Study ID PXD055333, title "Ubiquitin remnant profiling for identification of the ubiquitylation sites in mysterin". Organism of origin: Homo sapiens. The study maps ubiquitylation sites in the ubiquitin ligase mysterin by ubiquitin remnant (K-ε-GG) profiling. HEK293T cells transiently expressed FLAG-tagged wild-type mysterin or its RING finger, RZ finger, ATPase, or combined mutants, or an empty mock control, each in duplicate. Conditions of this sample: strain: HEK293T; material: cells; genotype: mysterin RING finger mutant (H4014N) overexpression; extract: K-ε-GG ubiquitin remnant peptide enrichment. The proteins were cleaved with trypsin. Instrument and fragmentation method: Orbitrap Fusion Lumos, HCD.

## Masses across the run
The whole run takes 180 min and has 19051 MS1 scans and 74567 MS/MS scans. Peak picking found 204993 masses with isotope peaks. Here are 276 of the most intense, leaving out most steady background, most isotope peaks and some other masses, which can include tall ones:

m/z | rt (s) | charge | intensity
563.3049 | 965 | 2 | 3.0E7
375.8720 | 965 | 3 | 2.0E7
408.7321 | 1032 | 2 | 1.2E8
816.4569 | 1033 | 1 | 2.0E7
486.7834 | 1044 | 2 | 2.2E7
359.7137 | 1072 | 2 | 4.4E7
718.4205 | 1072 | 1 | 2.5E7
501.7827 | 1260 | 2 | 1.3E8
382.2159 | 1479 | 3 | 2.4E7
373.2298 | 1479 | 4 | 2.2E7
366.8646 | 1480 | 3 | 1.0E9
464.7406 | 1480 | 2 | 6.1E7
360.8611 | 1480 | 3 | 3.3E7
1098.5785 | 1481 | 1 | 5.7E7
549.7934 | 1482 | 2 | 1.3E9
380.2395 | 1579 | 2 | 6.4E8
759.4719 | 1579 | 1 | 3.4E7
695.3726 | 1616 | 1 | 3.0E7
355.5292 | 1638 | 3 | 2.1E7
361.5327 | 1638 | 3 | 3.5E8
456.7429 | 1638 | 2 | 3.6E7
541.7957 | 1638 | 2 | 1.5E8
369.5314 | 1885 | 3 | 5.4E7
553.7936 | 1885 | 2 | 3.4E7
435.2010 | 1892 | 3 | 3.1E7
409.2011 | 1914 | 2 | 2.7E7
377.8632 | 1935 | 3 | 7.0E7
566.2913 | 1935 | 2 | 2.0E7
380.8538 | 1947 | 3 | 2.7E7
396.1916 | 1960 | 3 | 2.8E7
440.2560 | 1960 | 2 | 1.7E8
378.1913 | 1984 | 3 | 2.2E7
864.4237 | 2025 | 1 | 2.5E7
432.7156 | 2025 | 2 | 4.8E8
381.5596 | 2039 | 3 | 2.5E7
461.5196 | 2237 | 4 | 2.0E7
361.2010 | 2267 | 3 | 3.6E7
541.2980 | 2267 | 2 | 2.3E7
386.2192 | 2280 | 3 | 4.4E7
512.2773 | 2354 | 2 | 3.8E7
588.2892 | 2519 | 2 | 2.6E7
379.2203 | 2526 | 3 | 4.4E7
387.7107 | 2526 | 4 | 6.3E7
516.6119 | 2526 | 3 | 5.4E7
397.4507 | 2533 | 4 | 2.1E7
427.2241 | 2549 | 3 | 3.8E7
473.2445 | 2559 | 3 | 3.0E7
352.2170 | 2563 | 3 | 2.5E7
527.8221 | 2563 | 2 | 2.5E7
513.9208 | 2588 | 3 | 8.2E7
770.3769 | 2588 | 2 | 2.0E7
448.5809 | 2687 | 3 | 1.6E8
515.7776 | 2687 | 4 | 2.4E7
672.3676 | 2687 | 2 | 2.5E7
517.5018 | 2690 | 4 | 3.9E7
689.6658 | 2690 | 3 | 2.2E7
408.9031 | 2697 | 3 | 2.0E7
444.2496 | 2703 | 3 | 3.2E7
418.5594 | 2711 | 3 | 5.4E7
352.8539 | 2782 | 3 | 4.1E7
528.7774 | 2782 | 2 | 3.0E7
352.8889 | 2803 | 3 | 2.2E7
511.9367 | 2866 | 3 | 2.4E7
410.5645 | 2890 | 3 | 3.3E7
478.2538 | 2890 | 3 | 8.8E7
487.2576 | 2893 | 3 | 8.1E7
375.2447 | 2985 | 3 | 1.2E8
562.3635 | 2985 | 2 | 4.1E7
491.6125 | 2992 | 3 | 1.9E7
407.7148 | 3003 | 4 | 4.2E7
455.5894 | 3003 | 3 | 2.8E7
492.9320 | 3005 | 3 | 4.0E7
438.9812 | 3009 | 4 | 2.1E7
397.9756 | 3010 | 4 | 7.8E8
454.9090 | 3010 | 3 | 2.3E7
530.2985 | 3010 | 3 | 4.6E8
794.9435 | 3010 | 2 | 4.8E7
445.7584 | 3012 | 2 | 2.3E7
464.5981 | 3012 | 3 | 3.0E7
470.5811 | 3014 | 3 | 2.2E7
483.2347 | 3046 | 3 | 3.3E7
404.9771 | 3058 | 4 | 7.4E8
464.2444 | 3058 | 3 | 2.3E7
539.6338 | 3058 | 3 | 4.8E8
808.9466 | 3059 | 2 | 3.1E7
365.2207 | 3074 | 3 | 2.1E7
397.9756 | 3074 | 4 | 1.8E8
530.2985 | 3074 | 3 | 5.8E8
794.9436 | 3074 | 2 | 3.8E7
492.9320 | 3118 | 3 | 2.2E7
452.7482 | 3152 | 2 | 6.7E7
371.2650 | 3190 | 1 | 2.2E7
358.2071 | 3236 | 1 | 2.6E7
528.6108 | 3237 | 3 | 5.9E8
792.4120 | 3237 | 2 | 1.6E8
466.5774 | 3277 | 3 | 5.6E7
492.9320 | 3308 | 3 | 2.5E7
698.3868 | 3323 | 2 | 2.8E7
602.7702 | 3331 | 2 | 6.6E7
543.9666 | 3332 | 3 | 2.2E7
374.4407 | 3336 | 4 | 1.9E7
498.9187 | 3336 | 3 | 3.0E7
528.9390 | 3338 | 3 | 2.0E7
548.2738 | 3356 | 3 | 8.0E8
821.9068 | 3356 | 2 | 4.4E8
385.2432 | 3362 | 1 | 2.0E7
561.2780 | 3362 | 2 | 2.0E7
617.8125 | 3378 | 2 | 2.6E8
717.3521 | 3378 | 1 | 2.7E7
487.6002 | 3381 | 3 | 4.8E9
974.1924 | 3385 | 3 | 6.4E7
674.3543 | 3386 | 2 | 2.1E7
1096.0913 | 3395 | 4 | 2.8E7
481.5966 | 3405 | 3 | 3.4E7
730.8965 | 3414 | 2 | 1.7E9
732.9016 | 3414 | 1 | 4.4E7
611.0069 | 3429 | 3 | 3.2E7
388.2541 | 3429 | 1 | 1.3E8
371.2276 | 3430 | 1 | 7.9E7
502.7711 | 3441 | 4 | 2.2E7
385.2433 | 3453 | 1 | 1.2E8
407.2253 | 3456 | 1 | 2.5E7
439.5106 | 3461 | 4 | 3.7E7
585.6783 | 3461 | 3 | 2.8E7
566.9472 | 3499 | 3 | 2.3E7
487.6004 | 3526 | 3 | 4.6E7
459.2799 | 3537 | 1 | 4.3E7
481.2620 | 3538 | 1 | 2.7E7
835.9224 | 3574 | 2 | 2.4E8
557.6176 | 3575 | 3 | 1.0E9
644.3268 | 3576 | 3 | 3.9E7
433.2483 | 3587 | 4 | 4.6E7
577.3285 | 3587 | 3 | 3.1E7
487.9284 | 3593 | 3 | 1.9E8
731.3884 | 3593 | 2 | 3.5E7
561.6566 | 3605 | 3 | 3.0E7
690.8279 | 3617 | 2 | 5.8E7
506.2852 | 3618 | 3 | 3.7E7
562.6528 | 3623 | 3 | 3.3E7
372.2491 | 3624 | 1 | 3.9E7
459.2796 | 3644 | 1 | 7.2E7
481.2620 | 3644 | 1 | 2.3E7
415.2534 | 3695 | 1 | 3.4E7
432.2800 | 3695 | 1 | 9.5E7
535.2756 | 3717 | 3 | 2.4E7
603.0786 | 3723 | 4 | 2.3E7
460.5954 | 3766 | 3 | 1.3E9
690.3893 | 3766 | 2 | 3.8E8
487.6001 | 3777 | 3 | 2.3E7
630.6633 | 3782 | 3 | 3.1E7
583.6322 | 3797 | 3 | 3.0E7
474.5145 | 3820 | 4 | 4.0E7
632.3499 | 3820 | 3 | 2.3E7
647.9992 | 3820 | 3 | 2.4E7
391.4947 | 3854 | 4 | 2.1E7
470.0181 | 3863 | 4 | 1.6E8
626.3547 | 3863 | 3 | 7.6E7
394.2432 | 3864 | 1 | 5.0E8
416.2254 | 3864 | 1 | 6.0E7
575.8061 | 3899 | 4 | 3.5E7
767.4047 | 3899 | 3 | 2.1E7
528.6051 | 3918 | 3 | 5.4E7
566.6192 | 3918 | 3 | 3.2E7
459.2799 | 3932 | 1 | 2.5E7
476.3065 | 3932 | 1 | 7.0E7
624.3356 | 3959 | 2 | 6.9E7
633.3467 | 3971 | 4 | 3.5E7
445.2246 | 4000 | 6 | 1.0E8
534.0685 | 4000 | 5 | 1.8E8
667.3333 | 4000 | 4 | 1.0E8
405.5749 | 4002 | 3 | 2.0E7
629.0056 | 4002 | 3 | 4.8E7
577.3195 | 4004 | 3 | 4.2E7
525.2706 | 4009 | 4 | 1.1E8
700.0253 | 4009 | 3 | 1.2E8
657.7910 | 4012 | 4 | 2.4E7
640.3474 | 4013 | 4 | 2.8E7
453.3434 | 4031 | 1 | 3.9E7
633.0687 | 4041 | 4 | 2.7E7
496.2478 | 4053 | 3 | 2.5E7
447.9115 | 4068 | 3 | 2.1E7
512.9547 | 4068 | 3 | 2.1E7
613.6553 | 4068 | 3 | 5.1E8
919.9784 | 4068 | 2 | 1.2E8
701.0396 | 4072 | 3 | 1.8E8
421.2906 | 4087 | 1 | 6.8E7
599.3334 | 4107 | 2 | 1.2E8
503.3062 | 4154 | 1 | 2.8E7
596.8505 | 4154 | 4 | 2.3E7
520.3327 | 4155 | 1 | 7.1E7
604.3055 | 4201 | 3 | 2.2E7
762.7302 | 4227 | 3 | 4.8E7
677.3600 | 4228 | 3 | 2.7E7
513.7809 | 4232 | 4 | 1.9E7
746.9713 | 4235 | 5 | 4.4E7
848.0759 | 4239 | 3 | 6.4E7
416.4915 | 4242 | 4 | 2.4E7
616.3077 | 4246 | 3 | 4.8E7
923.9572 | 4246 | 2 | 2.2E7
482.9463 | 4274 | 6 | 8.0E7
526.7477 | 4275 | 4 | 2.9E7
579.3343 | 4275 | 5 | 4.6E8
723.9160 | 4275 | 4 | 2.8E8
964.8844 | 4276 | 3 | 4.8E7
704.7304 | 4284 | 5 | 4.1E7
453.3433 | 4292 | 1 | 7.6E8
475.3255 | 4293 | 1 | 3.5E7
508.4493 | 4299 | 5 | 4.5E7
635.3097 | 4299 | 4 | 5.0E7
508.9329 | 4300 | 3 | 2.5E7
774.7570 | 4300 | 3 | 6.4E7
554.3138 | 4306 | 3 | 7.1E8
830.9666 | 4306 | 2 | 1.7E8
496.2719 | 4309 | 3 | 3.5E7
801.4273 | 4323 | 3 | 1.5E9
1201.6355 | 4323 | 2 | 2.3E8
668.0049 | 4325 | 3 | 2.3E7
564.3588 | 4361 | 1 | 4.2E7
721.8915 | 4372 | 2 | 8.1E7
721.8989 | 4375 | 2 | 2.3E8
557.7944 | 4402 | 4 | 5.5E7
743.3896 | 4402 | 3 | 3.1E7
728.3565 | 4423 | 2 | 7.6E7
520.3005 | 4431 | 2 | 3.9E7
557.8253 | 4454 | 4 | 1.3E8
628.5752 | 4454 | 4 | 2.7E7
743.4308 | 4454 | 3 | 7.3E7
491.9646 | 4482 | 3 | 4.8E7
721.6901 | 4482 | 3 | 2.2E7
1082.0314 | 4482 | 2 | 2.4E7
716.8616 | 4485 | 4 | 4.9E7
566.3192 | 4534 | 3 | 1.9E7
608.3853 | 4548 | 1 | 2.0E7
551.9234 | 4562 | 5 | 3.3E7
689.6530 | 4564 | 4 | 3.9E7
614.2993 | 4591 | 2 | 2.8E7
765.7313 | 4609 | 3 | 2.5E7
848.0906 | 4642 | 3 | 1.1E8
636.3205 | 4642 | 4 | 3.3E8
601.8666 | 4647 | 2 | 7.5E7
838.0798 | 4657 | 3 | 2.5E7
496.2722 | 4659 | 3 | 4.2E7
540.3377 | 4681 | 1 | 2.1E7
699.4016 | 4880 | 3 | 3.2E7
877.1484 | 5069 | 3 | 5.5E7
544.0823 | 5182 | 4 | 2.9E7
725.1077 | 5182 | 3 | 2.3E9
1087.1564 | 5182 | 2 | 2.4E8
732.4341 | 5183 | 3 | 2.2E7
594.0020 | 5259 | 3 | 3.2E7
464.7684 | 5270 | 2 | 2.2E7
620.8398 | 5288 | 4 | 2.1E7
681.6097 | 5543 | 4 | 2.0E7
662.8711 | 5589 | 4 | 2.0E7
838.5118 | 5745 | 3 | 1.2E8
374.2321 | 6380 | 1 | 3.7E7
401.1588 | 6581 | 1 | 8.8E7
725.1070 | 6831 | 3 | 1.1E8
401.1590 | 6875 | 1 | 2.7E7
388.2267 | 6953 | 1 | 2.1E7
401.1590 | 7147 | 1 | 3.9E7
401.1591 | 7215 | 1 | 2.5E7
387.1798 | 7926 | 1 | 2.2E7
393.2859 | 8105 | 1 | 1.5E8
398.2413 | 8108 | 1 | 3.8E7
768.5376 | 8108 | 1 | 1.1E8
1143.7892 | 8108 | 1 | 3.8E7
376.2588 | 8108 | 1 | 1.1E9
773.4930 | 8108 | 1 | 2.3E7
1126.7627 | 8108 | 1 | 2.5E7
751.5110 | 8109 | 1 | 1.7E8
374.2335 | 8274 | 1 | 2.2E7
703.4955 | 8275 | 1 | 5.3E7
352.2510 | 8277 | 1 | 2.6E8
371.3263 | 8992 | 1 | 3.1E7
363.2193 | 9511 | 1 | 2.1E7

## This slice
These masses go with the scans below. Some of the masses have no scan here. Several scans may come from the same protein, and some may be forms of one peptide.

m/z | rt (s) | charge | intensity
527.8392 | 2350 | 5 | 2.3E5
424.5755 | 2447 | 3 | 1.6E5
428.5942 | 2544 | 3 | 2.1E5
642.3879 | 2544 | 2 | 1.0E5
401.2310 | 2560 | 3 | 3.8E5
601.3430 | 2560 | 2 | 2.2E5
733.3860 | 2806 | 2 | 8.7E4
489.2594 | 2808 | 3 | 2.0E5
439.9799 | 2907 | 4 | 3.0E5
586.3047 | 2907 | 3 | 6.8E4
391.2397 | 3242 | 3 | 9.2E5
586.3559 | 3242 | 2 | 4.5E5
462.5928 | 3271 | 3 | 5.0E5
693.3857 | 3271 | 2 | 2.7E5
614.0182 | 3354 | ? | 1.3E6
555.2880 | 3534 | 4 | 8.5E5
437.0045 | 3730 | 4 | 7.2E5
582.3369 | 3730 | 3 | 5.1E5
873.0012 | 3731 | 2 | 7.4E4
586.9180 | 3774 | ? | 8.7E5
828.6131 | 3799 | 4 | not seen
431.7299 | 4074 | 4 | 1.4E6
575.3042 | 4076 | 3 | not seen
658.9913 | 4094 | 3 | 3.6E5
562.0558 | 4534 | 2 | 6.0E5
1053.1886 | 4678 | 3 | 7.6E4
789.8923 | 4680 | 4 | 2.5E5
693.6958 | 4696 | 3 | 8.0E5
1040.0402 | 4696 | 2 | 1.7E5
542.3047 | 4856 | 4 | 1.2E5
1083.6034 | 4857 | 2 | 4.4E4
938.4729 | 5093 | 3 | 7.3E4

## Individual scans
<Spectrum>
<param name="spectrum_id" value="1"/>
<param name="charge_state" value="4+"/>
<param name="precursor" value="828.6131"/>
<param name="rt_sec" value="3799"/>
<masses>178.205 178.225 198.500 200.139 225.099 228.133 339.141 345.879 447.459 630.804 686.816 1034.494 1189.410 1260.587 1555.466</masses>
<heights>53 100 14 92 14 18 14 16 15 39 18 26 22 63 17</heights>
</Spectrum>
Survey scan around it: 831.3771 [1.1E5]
Top candidate: NIC[Carbamidomethyl]EGGEEMDNK[GG]FGVEQPEGDEDLTKEK
Confidence in the match: uncertain
Alternatives: -
Peak identities: a2 200.139 | b2 228.133 | y11++ 630.804 | y9 1034.494 | y11 1260.587

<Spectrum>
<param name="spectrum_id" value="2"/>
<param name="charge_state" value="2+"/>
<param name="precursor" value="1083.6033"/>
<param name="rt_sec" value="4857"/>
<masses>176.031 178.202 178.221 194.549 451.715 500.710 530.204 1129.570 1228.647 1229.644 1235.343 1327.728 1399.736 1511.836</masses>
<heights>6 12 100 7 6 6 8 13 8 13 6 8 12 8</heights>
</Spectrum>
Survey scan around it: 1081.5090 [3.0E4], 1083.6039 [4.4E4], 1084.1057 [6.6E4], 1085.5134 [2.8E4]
Top candidate: INISQVIAVVGQQNVEGK[GG]R
Confidence in the match: uncertain
Alternatives: -
Peak identities: y9 1129.570 | y10 1228.647 | y11 1327.728 | y13 1511.836

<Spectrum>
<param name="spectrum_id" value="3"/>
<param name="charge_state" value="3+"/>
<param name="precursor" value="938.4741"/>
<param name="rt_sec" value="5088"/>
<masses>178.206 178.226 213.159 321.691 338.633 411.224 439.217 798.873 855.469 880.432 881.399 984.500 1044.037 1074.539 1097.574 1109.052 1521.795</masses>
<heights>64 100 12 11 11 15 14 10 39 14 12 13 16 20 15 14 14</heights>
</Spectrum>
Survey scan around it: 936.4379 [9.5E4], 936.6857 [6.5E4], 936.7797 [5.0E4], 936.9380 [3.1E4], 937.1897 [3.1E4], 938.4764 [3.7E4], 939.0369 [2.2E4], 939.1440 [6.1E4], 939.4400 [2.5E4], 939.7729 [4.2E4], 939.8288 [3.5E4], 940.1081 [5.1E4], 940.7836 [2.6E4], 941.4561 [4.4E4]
Top candidate: [Gln->pyro-Glu]-QDVIEVIEK[GG]AHNNELEPTPGNTLR
Confidence in the match: uncertain
Alternatives: -
Peak identities: a4 411.224 | b4 439.217 | y8 855.469 | y9 984.500 | y10 1097.574

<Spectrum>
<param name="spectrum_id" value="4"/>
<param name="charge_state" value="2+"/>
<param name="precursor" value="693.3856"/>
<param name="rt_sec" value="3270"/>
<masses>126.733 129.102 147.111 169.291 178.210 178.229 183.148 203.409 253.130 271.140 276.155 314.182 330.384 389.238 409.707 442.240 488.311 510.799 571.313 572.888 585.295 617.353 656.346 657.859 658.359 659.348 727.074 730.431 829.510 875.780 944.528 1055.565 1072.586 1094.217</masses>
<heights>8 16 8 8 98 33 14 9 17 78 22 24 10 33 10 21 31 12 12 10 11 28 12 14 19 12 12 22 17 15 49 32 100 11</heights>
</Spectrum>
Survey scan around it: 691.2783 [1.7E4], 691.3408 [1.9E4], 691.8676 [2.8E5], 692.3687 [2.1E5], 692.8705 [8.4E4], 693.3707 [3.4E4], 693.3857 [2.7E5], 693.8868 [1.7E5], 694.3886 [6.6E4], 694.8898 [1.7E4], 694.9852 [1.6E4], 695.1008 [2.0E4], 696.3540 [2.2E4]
Top candidate: AK[GG]QDVIEVIEK
Confidence in the match: secure
Alternatives: -
Peak identities: y1-H2O 129.102 | y1 147.111 | y2 276.155 | b2 314.182 | y3 389.238 | b3 442.240 | y4 488.311 | internal K[GG]QDV 585.295 | y5 617.353 | y10++ 657.859 | y10++ iso1 658.359 | y6 730.431 | y7 829.510 | y8 944.528 | y9-NH3 1055.565 | y9 1072.586

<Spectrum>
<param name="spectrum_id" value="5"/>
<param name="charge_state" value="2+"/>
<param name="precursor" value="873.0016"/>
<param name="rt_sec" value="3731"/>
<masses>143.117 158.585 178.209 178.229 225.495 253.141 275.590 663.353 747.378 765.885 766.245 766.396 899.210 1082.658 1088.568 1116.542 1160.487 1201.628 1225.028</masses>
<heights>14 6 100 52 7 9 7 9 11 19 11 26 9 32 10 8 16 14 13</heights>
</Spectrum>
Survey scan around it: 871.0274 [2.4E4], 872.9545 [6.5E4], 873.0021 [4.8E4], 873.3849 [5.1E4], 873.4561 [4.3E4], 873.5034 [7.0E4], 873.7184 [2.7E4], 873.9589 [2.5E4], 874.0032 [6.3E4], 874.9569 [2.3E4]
Top candidate: LPSDLHPIK[GG]VVEGVK
Confidence in the match: uncertain
Alternatives: LPSDLHPIKVVEGVK[GG] [outside chance]
Peak identities under the best match: b6 663.353 | y9 1082.658

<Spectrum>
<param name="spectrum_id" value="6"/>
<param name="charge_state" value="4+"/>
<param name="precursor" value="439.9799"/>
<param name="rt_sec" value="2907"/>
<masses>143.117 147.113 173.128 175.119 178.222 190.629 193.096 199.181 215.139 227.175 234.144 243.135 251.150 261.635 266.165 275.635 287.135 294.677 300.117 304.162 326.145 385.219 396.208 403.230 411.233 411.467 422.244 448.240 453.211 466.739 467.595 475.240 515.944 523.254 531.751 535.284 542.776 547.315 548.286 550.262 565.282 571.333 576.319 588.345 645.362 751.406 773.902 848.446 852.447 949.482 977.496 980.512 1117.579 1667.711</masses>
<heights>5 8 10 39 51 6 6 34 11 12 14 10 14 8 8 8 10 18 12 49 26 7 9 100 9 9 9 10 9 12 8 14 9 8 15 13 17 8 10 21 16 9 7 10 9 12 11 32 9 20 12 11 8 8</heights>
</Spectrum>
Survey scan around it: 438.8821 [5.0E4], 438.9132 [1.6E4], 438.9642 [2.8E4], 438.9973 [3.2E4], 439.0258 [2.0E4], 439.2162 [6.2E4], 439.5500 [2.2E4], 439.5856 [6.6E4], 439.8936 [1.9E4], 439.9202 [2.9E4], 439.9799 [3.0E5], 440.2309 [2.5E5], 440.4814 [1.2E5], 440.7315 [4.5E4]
Top candidate: PSDLHLQTGYK[GG]VER
Confidence in the match: secure
Alternatives: -
Peak identities: y1 175.119 | b5++ 275.635 | y2-NH3 287.135 | b3 300.117 | y2 304.162 | y3-H2O 385.219 | b7++ 396.208 | y3 403.230 | internal SDLH 453.211 | b9++ 475.240 | b5 550.262 | y4 645.362 | b9 949.482

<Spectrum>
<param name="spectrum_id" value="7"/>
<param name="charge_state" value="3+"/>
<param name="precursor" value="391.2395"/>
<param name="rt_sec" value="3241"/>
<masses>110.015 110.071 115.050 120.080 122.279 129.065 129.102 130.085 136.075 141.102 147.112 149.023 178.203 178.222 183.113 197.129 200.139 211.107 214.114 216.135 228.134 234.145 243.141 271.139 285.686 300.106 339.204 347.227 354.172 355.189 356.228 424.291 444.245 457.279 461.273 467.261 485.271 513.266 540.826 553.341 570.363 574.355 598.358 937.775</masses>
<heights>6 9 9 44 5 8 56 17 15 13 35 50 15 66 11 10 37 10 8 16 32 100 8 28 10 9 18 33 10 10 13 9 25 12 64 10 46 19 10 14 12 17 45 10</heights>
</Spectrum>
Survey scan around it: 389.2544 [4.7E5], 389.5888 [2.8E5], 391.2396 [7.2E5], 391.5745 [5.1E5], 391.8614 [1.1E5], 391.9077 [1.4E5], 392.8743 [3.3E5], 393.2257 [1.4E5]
Top candidate: LK[GG]ELINISK
Confidence in the match: secure
Alternatives: -
Peak identities: y1-H2O 129.102 | y1-NH3 130.085 | y1 147.112 | internal IN-CO 200.139 | y2-H2O 216.135 | internal IN 228.134 | y2 234.145 | b3++ 243.141 | b2-NH3 339.204 | y3 347.227 | b2 356.228 | y4-NH3 444.245 | a3 457.279 | y4 461.273 | b3-H2O 467.261 | b3 485.271 | a4 570.363 | y5 574.355 | b4 598.358

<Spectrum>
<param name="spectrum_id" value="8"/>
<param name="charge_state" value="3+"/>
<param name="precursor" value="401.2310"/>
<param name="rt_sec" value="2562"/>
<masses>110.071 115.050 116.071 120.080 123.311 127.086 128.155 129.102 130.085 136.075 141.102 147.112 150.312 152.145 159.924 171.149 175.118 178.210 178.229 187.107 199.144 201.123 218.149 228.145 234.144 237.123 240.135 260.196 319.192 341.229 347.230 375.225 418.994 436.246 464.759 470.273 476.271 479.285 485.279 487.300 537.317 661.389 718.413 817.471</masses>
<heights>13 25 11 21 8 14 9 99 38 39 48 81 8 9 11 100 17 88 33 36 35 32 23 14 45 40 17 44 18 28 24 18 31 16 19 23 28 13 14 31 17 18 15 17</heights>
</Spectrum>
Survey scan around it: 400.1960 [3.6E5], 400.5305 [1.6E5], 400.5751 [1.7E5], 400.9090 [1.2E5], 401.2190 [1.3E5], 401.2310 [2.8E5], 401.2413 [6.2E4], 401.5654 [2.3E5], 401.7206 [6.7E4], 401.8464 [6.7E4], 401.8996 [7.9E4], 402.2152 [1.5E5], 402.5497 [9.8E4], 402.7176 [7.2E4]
Top candidate: VVEGVK[GG]ELSK
Confidence in the match: secure
Alternatives: -
Peak identities: y1-H2O 129.102 | y1-NH3 130.085 | y1 147.112 | a2 171.149 | b2 199.144 | y2 234.144 | y3 347.230 | y4 476.271 | y5 718.413 | y6 817.471

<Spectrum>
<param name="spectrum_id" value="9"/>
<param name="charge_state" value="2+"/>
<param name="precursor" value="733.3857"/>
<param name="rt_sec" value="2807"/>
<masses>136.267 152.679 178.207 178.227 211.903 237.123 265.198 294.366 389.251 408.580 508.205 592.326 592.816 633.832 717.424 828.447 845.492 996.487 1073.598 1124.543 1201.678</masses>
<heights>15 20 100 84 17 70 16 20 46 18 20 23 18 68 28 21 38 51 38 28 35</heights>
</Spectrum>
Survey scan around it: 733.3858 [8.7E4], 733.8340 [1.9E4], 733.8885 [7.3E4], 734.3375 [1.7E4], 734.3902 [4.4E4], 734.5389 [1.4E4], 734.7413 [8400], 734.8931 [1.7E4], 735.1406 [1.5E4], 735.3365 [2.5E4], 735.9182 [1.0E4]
Top candidate: TYQDIQNTIK[GG]K
Confidence in the match: favoured
Alternatives: TYQDIQNTIKK[GG] [outside chance]
Peak identities under the best match: a2 237.123 | y2 389.251 | b4 508.205 | y9-H2O++ 592.326 | y9-NH3++ 592.816 | y5 717.424 | y6 845.492 | y8 1073.598

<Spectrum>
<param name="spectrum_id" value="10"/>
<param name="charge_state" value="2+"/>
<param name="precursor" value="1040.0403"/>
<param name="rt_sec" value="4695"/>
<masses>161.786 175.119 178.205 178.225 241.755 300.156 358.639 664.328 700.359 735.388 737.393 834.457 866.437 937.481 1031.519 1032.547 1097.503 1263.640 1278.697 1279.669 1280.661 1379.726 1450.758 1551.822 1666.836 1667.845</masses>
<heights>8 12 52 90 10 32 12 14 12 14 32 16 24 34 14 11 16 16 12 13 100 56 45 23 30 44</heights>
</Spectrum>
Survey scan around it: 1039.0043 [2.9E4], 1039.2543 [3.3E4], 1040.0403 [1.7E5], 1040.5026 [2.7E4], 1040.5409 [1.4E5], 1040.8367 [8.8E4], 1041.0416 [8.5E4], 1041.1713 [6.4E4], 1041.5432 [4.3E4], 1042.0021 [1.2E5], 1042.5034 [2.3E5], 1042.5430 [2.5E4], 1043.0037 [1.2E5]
Top candidate: EGLIDTAVK[GG]TAETGYIQR
Confidence in the match: secure
Alternatives: -
Peak identities: y1 175.119 | b3 300.156 | b7 700.359 | y6 737.393 | y7 866.437 | y8 937.481 | precursor-NH3++ 1031.519 | y10-NH3 1263.640 | y10 1280.661 | y11 1379.726 | y12 1450.758 | y13 1551.822 | y14 1666.836 | y14 iso1 1667.845

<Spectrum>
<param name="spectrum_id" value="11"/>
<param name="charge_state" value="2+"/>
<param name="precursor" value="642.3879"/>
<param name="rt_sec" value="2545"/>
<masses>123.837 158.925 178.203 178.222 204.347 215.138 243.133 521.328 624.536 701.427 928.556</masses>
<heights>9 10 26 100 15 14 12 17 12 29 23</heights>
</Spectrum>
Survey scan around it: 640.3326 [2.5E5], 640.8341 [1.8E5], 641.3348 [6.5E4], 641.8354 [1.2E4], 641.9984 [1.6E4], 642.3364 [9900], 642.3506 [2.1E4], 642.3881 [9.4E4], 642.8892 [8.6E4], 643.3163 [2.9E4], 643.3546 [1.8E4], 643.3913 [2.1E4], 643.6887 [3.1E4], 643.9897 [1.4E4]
Top candidate: ELINISKK[GG]PK
Confidence in the match: uncertain
Alternatives: ELINISK[GG]KPK [outside chance]; ELINISKKPK[GG] [outside chance]
Peak identities under the best match: a2 215.138 | b2 243.133 | y8++ 521.328 | y5 701.427 | y7 928.556

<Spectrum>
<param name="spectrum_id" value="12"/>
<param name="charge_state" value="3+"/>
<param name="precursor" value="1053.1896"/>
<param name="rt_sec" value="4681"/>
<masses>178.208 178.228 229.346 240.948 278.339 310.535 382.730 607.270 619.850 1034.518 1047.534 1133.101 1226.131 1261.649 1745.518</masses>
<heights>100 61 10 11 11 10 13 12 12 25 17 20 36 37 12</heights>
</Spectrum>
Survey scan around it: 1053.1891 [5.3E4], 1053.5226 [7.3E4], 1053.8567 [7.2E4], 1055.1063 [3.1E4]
Top candidate: YGEDGLAGESVEFQNLATLKPSNK[GG]AFEK selected as M+1
Confidence in the match: uncertain
Alternatives: YGEDGLAGESVEFQNLATLKPSNKAFEK[GG] selected as M+1 [outside chance]
Peak identities under the best match: y8 1034.518 | y19++ 1133.101 | y21++ 1226.131 | y22++ 1261.649

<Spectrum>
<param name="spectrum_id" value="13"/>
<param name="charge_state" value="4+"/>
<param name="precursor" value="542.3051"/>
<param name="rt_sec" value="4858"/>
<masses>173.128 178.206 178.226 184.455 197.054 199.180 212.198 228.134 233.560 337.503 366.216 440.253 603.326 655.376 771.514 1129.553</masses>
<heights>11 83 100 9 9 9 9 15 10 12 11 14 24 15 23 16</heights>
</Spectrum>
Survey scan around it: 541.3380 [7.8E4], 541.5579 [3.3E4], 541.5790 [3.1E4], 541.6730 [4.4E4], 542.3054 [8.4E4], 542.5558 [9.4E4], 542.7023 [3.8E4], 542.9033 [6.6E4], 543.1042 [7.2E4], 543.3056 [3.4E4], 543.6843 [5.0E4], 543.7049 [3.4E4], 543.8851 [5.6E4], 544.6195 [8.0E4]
Top candidate: INISQVIAVVGQQNVEGK[GG]R
Confidence in the match: uncertain
Alternatives: -
Peak identities: b2 228.134 | y4 603.326 | b6 655.376 | y9 1129.553

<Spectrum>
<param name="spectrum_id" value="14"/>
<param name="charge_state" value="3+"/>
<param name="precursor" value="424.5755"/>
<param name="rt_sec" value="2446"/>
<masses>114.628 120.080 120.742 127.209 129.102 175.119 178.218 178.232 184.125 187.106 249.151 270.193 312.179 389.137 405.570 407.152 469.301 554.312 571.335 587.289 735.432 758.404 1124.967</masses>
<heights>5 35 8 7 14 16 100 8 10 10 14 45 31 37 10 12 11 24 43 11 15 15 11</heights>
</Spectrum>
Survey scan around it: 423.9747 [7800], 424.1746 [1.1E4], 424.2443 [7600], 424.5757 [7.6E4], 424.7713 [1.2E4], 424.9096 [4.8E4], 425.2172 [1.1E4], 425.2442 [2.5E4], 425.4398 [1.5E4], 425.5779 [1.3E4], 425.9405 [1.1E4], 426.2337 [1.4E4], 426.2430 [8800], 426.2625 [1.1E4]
Top candidate: RIPFGFK[GG]HR
Confidence in the match: secure
Alternatives: -
Peak identities: immonium F 120.080 | y1 175.119 | b3++ 184.125 | b4-NH3++ 249.151 | b2 270.193 | y2 312.179 | y3 554.312 | b5 571.335 | y5 758.404

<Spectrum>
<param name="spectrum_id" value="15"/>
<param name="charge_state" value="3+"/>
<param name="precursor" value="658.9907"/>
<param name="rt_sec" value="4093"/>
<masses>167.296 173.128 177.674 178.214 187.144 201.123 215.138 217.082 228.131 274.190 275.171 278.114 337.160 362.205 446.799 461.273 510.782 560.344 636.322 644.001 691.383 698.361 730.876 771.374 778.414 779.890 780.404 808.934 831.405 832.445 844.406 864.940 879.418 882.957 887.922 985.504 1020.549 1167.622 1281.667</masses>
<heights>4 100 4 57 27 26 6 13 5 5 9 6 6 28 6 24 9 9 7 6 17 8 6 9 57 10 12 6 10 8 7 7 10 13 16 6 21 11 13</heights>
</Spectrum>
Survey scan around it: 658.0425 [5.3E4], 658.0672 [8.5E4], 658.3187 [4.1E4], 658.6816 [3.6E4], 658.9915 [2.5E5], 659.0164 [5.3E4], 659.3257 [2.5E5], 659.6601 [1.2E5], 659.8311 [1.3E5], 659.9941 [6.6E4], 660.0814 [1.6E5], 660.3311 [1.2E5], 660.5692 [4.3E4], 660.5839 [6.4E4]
Top candidate: SLSEYNNFK[GG]SMVVSGAK
Confidence in the match: secure
Alternatives: -
Peak identities: a2 173.128 | b2 201.123 | internal SE 217.082 | y3 275.171 | internal YN 278.114 | y4 362.205 | y5 461.273 | y9++ 510.782 | y6 560.344 | y7 691.383 | y12++ 698.361 | y13-NH3++ 771.374 | y8 778.414 | y13++ 779.890 | y14++ 844.406 | b15++ 879.418 | y15++ 887.922 | y9 1020.549 | y10 1167.622 | y11 1281.667

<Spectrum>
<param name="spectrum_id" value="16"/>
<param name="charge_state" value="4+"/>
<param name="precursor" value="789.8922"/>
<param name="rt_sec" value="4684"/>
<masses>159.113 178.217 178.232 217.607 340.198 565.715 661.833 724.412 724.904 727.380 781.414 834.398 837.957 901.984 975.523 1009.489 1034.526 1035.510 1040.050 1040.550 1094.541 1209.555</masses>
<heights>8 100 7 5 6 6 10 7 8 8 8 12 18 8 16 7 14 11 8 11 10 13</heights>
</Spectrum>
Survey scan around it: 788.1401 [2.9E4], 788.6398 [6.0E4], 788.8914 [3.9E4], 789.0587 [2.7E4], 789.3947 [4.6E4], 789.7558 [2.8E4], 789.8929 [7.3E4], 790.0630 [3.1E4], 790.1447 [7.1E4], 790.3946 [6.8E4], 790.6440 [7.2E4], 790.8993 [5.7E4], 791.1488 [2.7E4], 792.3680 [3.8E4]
Top candidate: YGEDGLAGESVEFQNLATLKPSNK[GG]AFEK
Confidence in the match: uncertain
Alternatives: YGEDGLAGESVEFQNLATLKPSNKAFEK[GG] [outside chance]
Peak identities under the best match: y12++ 724.412 | y14++ 837.957 | y15++ 901.984 | y16++ 975.523 | y8 1034.526 | y17++ 1040.050 | y17++ iso1 1040.550

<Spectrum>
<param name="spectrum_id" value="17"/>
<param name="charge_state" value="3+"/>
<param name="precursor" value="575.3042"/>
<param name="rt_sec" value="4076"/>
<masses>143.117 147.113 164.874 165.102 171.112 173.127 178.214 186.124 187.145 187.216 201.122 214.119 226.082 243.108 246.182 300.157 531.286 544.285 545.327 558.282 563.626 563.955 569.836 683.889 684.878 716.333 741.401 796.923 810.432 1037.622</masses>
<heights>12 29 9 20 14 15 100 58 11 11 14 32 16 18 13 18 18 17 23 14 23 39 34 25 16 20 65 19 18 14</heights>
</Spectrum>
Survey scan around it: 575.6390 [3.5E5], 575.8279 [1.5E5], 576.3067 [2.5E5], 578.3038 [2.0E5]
Top candidate: NQDDLTHK[GG]LADIVK
Confidence in the match: secure
Alternatives: -
Peak identities: y1 147.113 | b2-NH3 226.082 | b2 243.108 | y2 246.182 | internal LAD 300.157 | y5 545.327 | y9++ 569.836 | y11++ 683.889 | y12++ 741.401 | y13-NH3++ 796.923 | y8 1037.622

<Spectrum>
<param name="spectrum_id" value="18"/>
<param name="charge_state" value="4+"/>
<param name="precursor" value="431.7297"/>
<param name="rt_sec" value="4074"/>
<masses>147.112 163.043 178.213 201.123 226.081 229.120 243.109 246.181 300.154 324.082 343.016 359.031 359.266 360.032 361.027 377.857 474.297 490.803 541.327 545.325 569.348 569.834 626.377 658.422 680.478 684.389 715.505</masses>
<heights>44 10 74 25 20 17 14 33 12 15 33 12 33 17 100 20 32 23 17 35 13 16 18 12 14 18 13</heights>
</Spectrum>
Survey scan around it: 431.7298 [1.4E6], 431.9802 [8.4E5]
Same neutral mass as scan 17, at another charge and at about the same time. Recurring here: that scan's b2, y1, y2, y5 and y9++.
Top candidate: NQDDLTHK[GG]LADIVK
Confidence in the match: secure
Alternatives: -
Peak identities: y1 147.112 | b2-NH3 226.081 | b2 243.109 | y2 246.181 | internal LAD 300.154 | y3 359.266 | y4 474.297 | y5 545.325 | y9++ 569.834 | y10++ 626.377 | y6 658.422

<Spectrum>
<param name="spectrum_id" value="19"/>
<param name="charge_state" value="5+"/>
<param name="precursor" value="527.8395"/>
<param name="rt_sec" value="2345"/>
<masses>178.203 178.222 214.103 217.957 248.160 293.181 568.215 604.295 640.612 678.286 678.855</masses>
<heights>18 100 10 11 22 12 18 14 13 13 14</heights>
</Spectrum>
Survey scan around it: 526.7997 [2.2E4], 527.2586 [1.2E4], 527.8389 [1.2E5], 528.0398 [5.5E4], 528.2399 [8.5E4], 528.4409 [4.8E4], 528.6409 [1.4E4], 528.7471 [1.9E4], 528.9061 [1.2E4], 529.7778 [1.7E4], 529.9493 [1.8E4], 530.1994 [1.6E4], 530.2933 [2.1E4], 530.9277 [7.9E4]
Top candidate: THSTHPDDEDSGPYK[GG]HISPGDTK
Confidence in the match: uncertain
Alternatives: -
Peak identities: b4++ 214.103 | y2 248.160 | b10++ 568.215 | y6 604.295 | y11++ 678.855

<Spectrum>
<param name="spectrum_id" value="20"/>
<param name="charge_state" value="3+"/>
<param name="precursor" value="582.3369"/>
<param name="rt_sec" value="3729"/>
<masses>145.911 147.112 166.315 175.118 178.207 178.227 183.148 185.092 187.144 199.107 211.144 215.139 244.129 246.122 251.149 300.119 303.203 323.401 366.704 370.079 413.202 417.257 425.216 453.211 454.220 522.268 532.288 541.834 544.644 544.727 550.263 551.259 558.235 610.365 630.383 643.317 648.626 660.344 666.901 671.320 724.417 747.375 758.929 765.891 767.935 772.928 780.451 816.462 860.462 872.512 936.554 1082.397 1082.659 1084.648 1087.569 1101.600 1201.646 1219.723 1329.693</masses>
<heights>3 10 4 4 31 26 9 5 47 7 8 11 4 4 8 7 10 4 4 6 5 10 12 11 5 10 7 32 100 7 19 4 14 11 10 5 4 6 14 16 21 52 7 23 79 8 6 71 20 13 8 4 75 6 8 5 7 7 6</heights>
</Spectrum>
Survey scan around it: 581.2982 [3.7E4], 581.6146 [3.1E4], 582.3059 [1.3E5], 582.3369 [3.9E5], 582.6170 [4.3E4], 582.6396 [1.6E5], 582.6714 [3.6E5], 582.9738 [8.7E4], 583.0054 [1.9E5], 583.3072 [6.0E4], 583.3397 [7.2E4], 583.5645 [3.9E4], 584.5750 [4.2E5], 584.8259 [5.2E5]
Top candidate: LPSDLHPIK[GG]VVEGVK
Confidence in the match: probable
Alternatives: -
Peak identities: y1 147.112 | a2 183.148 | internal PS 185.092 | b2 211.144 | internal LH 251.149 | internal PSD 300.119 | y3 303.203 | b4 413.202 | internal SDLH 453.211 | y9++ 541.834 | y14+++ 544.644 | internal PSDLH 550.263 | y10++ 610.365 | y6 630.383 | y11++ 666.901 | y12++ 724.417 | y13-H2O++ 758.929 | y13++ 767.935 | y14++ 816.462 | y7 872.512 | y9 1082.659 | y10 1219.723

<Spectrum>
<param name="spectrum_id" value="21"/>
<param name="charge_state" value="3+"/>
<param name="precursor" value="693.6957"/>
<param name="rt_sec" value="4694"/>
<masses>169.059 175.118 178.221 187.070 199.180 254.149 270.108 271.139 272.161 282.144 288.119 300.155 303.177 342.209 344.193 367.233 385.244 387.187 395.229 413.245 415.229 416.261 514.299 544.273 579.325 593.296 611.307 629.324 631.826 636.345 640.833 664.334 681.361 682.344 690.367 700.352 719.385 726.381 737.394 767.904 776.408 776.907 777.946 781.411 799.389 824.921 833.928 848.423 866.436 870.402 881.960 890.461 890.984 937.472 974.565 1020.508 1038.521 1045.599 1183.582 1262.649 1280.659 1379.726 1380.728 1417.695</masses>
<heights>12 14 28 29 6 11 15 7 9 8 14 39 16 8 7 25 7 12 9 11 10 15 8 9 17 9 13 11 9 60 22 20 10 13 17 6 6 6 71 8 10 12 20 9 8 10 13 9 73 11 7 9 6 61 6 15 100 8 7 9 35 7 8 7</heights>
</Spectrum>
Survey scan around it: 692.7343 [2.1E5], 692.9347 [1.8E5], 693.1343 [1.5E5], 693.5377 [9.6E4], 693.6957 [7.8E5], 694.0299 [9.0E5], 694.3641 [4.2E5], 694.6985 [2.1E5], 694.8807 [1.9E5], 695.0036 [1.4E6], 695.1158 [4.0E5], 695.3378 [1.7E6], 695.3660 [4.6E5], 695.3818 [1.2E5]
Same neutral mass as scan 10, in a different charge state and at about the same time. Shared peaks include that scan's b3, b7, y1, y6, y7, y8, y10 and y11.
Top candidate: EGLIDTAVK[GG]TAETGYIQR
Confidence in the match: secure
Alternatives: -
Peak identities: b2-H2O 169.059 | y1 175.118 | b2 187.070 | internal DTA-H2O 270.108 | a3 272.161 | b3-H2O 282.144 | internal DTA 288.119 | b3 300.155 | y2 303.177 | internal K[GG]T 344.193 | internal DTAV 387.187 | b4-H2O 395.229 | internal K[GG]TA 415.229 | y3 416.261 | internal TAVK[GG] 514.299 | internal K[GG]TAE 544.273 | y4 579.325 | b6-H2O 611.307 | y10-H2O++ 631.826 | y5 636.345 | y10++ 640.833 | y11-H2O++ 681.361 | b7-H2O 682.344 | y11++ 690.367 | b7 700.352 | y6-H2O 719.385 | y6 737.394 | y13-NH3++ 767.904 | y13++ 776.408 | y13++ iso1 776.907 | b8-H2O 781.411 | y14-H2O++ 824.921 | y14++ 833.928 | y7-H2O 848.423 | y7 866.436 | y15-NH3++ 881.960 | y15++ 890.461 | y8 937.472 | y9-H2O 1020.508 | y9 1038.521 | y10-H2O 1262.649 | y10 1280.659 | y11 1379.726 | y11 iso1 1380.728

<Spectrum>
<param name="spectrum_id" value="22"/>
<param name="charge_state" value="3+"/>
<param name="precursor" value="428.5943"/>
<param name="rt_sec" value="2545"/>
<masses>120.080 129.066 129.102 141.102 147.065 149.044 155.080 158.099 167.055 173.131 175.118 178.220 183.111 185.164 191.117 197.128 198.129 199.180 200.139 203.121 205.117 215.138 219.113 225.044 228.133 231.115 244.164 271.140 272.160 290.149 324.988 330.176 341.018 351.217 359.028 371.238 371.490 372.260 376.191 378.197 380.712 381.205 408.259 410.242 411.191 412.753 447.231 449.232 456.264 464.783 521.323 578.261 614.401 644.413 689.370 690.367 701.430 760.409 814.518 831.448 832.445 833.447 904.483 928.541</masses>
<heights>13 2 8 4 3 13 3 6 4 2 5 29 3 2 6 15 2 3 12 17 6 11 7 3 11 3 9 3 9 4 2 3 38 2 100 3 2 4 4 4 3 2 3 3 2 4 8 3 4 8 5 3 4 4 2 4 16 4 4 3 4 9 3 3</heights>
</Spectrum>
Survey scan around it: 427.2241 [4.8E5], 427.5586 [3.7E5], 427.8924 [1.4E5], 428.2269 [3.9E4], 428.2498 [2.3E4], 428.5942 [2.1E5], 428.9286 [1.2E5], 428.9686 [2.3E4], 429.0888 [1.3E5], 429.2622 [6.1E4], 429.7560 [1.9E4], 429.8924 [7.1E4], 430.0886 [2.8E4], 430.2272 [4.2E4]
Top candidate: ELINISK[GG]KPK
Confidence in the match: probable
Alternatives: -
Peak identities: y1-H2O 129.102 | a2 215.138 | y2 244.164 | y5++ 351.217 | y3 372.260 | y7-NH3++ 456.264 | y7++ 464.783 | y8++ 521.323 | y4 614.401 | y5 701.430 | y6 814.518 | y7 928.541

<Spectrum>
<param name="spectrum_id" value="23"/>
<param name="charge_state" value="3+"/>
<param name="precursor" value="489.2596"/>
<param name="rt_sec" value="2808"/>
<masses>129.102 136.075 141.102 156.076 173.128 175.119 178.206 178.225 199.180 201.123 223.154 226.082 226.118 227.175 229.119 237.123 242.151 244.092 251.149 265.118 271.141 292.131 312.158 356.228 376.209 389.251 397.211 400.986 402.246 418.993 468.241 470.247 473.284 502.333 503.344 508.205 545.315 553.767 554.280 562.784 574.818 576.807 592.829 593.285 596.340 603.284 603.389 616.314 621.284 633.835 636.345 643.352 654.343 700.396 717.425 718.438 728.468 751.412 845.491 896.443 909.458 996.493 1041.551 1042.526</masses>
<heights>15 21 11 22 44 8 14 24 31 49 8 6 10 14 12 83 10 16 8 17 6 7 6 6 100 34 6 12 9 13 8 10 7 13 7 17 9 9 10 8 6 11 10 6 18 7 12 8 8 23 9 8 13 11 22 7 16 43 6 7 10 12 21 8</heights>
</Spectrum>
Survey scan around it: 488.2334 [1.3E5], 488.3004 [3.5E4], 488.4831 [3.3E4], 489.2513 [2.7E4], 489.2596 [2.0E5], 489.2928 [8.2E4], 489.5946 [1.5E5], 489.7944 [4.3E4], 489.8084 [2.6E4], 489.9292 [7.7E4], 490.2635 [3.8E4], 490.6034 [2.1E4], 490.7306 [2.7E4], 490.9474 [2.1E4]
Top candidate: TYQDIQNTIK[GG]K
Confidence in the match: probable
Alternatives: TYQDIQNTIKK[GG] [outside chance]
Peak identities under the best match: y1-H2O 129.102 | immonium Y 136.075 | a2 237.123 | b2 265.118 | y2 389.251 | y3 502.333 | b4 508.205 | y9-NH3++ 592.829 | b5-H2O 603.284 | y4 603.389 | b5 621.284 | y5-NH3 700.396 | y5 717.425 | y6 845.491

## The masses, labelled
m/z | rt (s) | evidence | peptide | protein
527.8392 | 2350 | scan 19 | THSTHPDDEDSGPYK[GG]HISPGDTK (uncertain) | POLR2A, if the peptide is right
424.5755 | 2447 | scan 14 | RIPFGFK[GG]HR | POLR2A
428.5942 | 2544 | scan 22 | ELINISK[GG]KPK | POLR2A
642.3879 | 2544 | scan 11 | ELINISKK[GG]PK (site uncertain) | POLR2A
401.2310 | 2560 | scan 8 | VVEGVK[GG]ELSK | POLR2A
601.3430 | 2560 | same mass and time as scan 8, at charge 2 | VVEGVK[GG]ELSK | POLR2A
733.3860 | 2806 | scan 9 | TYQDIQNTIK[GG]K (site uncertain) | POLR2A
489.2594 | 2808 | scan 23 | TYQDIQNTIK[GG]K (site uncertain) | POLR2A
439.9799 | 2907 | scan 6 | PSDLHLQTGYK[GG]VER | POLR2A
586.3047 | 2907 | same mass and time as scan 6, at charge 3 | PSDLHLQTGYK[GG]VER | POLR2A
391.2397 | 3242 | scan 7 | LK[GG]ELINISK | POLR2A
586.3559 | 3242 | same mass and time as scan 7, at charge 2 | LK[GG]ELINISK | POLR2A
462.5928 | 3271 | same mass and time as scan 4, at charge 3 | AK[GG]QDVIEVIEK | POLR2A
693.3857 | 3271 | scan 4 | AK[GG]QDVIEVIEK | POLR2A
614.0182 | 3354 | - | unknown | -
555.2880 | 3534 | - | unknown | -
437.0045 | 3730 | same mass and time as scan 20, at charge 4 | LPSDLHPIK[GG]VVEGVK | POLR2A
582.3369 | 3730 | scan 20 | LPSDLHPIK[GG]VVEGVK | POLR2A
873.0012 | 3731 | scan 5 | LPSDLHPIK[GG]VVEGVK (only a guess) | POLR2A, if the peptide is right
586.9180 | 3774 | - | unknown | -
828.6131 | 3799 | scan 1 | NIC[Carbamidomethyl]EGGEEMDNK[GG]FGVEQPEGDEDLTKEK (uncertain) | POLR2A, if the peptide is right
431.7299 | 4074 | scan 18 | NQDDLTHK[GG]LADIVK | POLR2A
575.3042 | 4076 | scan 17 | NQDDLTHK[GG]LADIVK | POLR2A
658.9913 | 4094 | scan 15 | SLSEYNNFK[GG]SMVVSGAK | POLR2A
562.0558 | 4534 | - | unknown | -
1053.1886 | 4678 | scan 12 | YGEDGLAGESVEFQNLATLKPSNK[GG]AFEK selected as M+1 (only a guess) | POLR2A, if the peptide is right
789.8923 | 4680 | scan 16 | YGEDGLAGESVEFQNLATLKPSNK[GG]AFEK (only a guess) | POLR2A, if the peptide is right
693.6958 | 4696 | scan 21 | EGLIDTAVK[GG]TAETGYIQR | POLR2A
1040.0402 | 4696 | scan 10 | EGLIDTAVK[GG]TAETGYIQR | POLR2A
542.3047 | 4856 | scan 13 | INISQVIAVVGQQNVEGK[GG]R (uncertain) | POLR2A, if the peptide is right
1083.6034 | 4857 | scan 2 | INISQVIAVVGQQNVEGK[GG]R (uncertain) | POLR2A, if the peptide is right
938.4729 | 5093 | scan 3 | [Gln->pyro-Glu]-QDVIEVIEK[GG]AHNNELEPTPGNTLR (uncertain) | POLR2A, if the peptide is right

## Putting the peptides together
- Scans 4, 6, 7, 8, 9, 10, 11, 14, 15, 17, 18, 20, 21, 22 and 23: 11 peptides of DNA-directed RNA polymerase II subunit RPB1 (POLR2A, P24928). These scans cover residues 272-285, 435-448, 698-719, 759-775, 797-805, 845-862, 1000-1018 and 1124-1135 of its 1970 residues. Scans 1, 2, 3, 5, 12, 13, 16 and 19 may belong here too.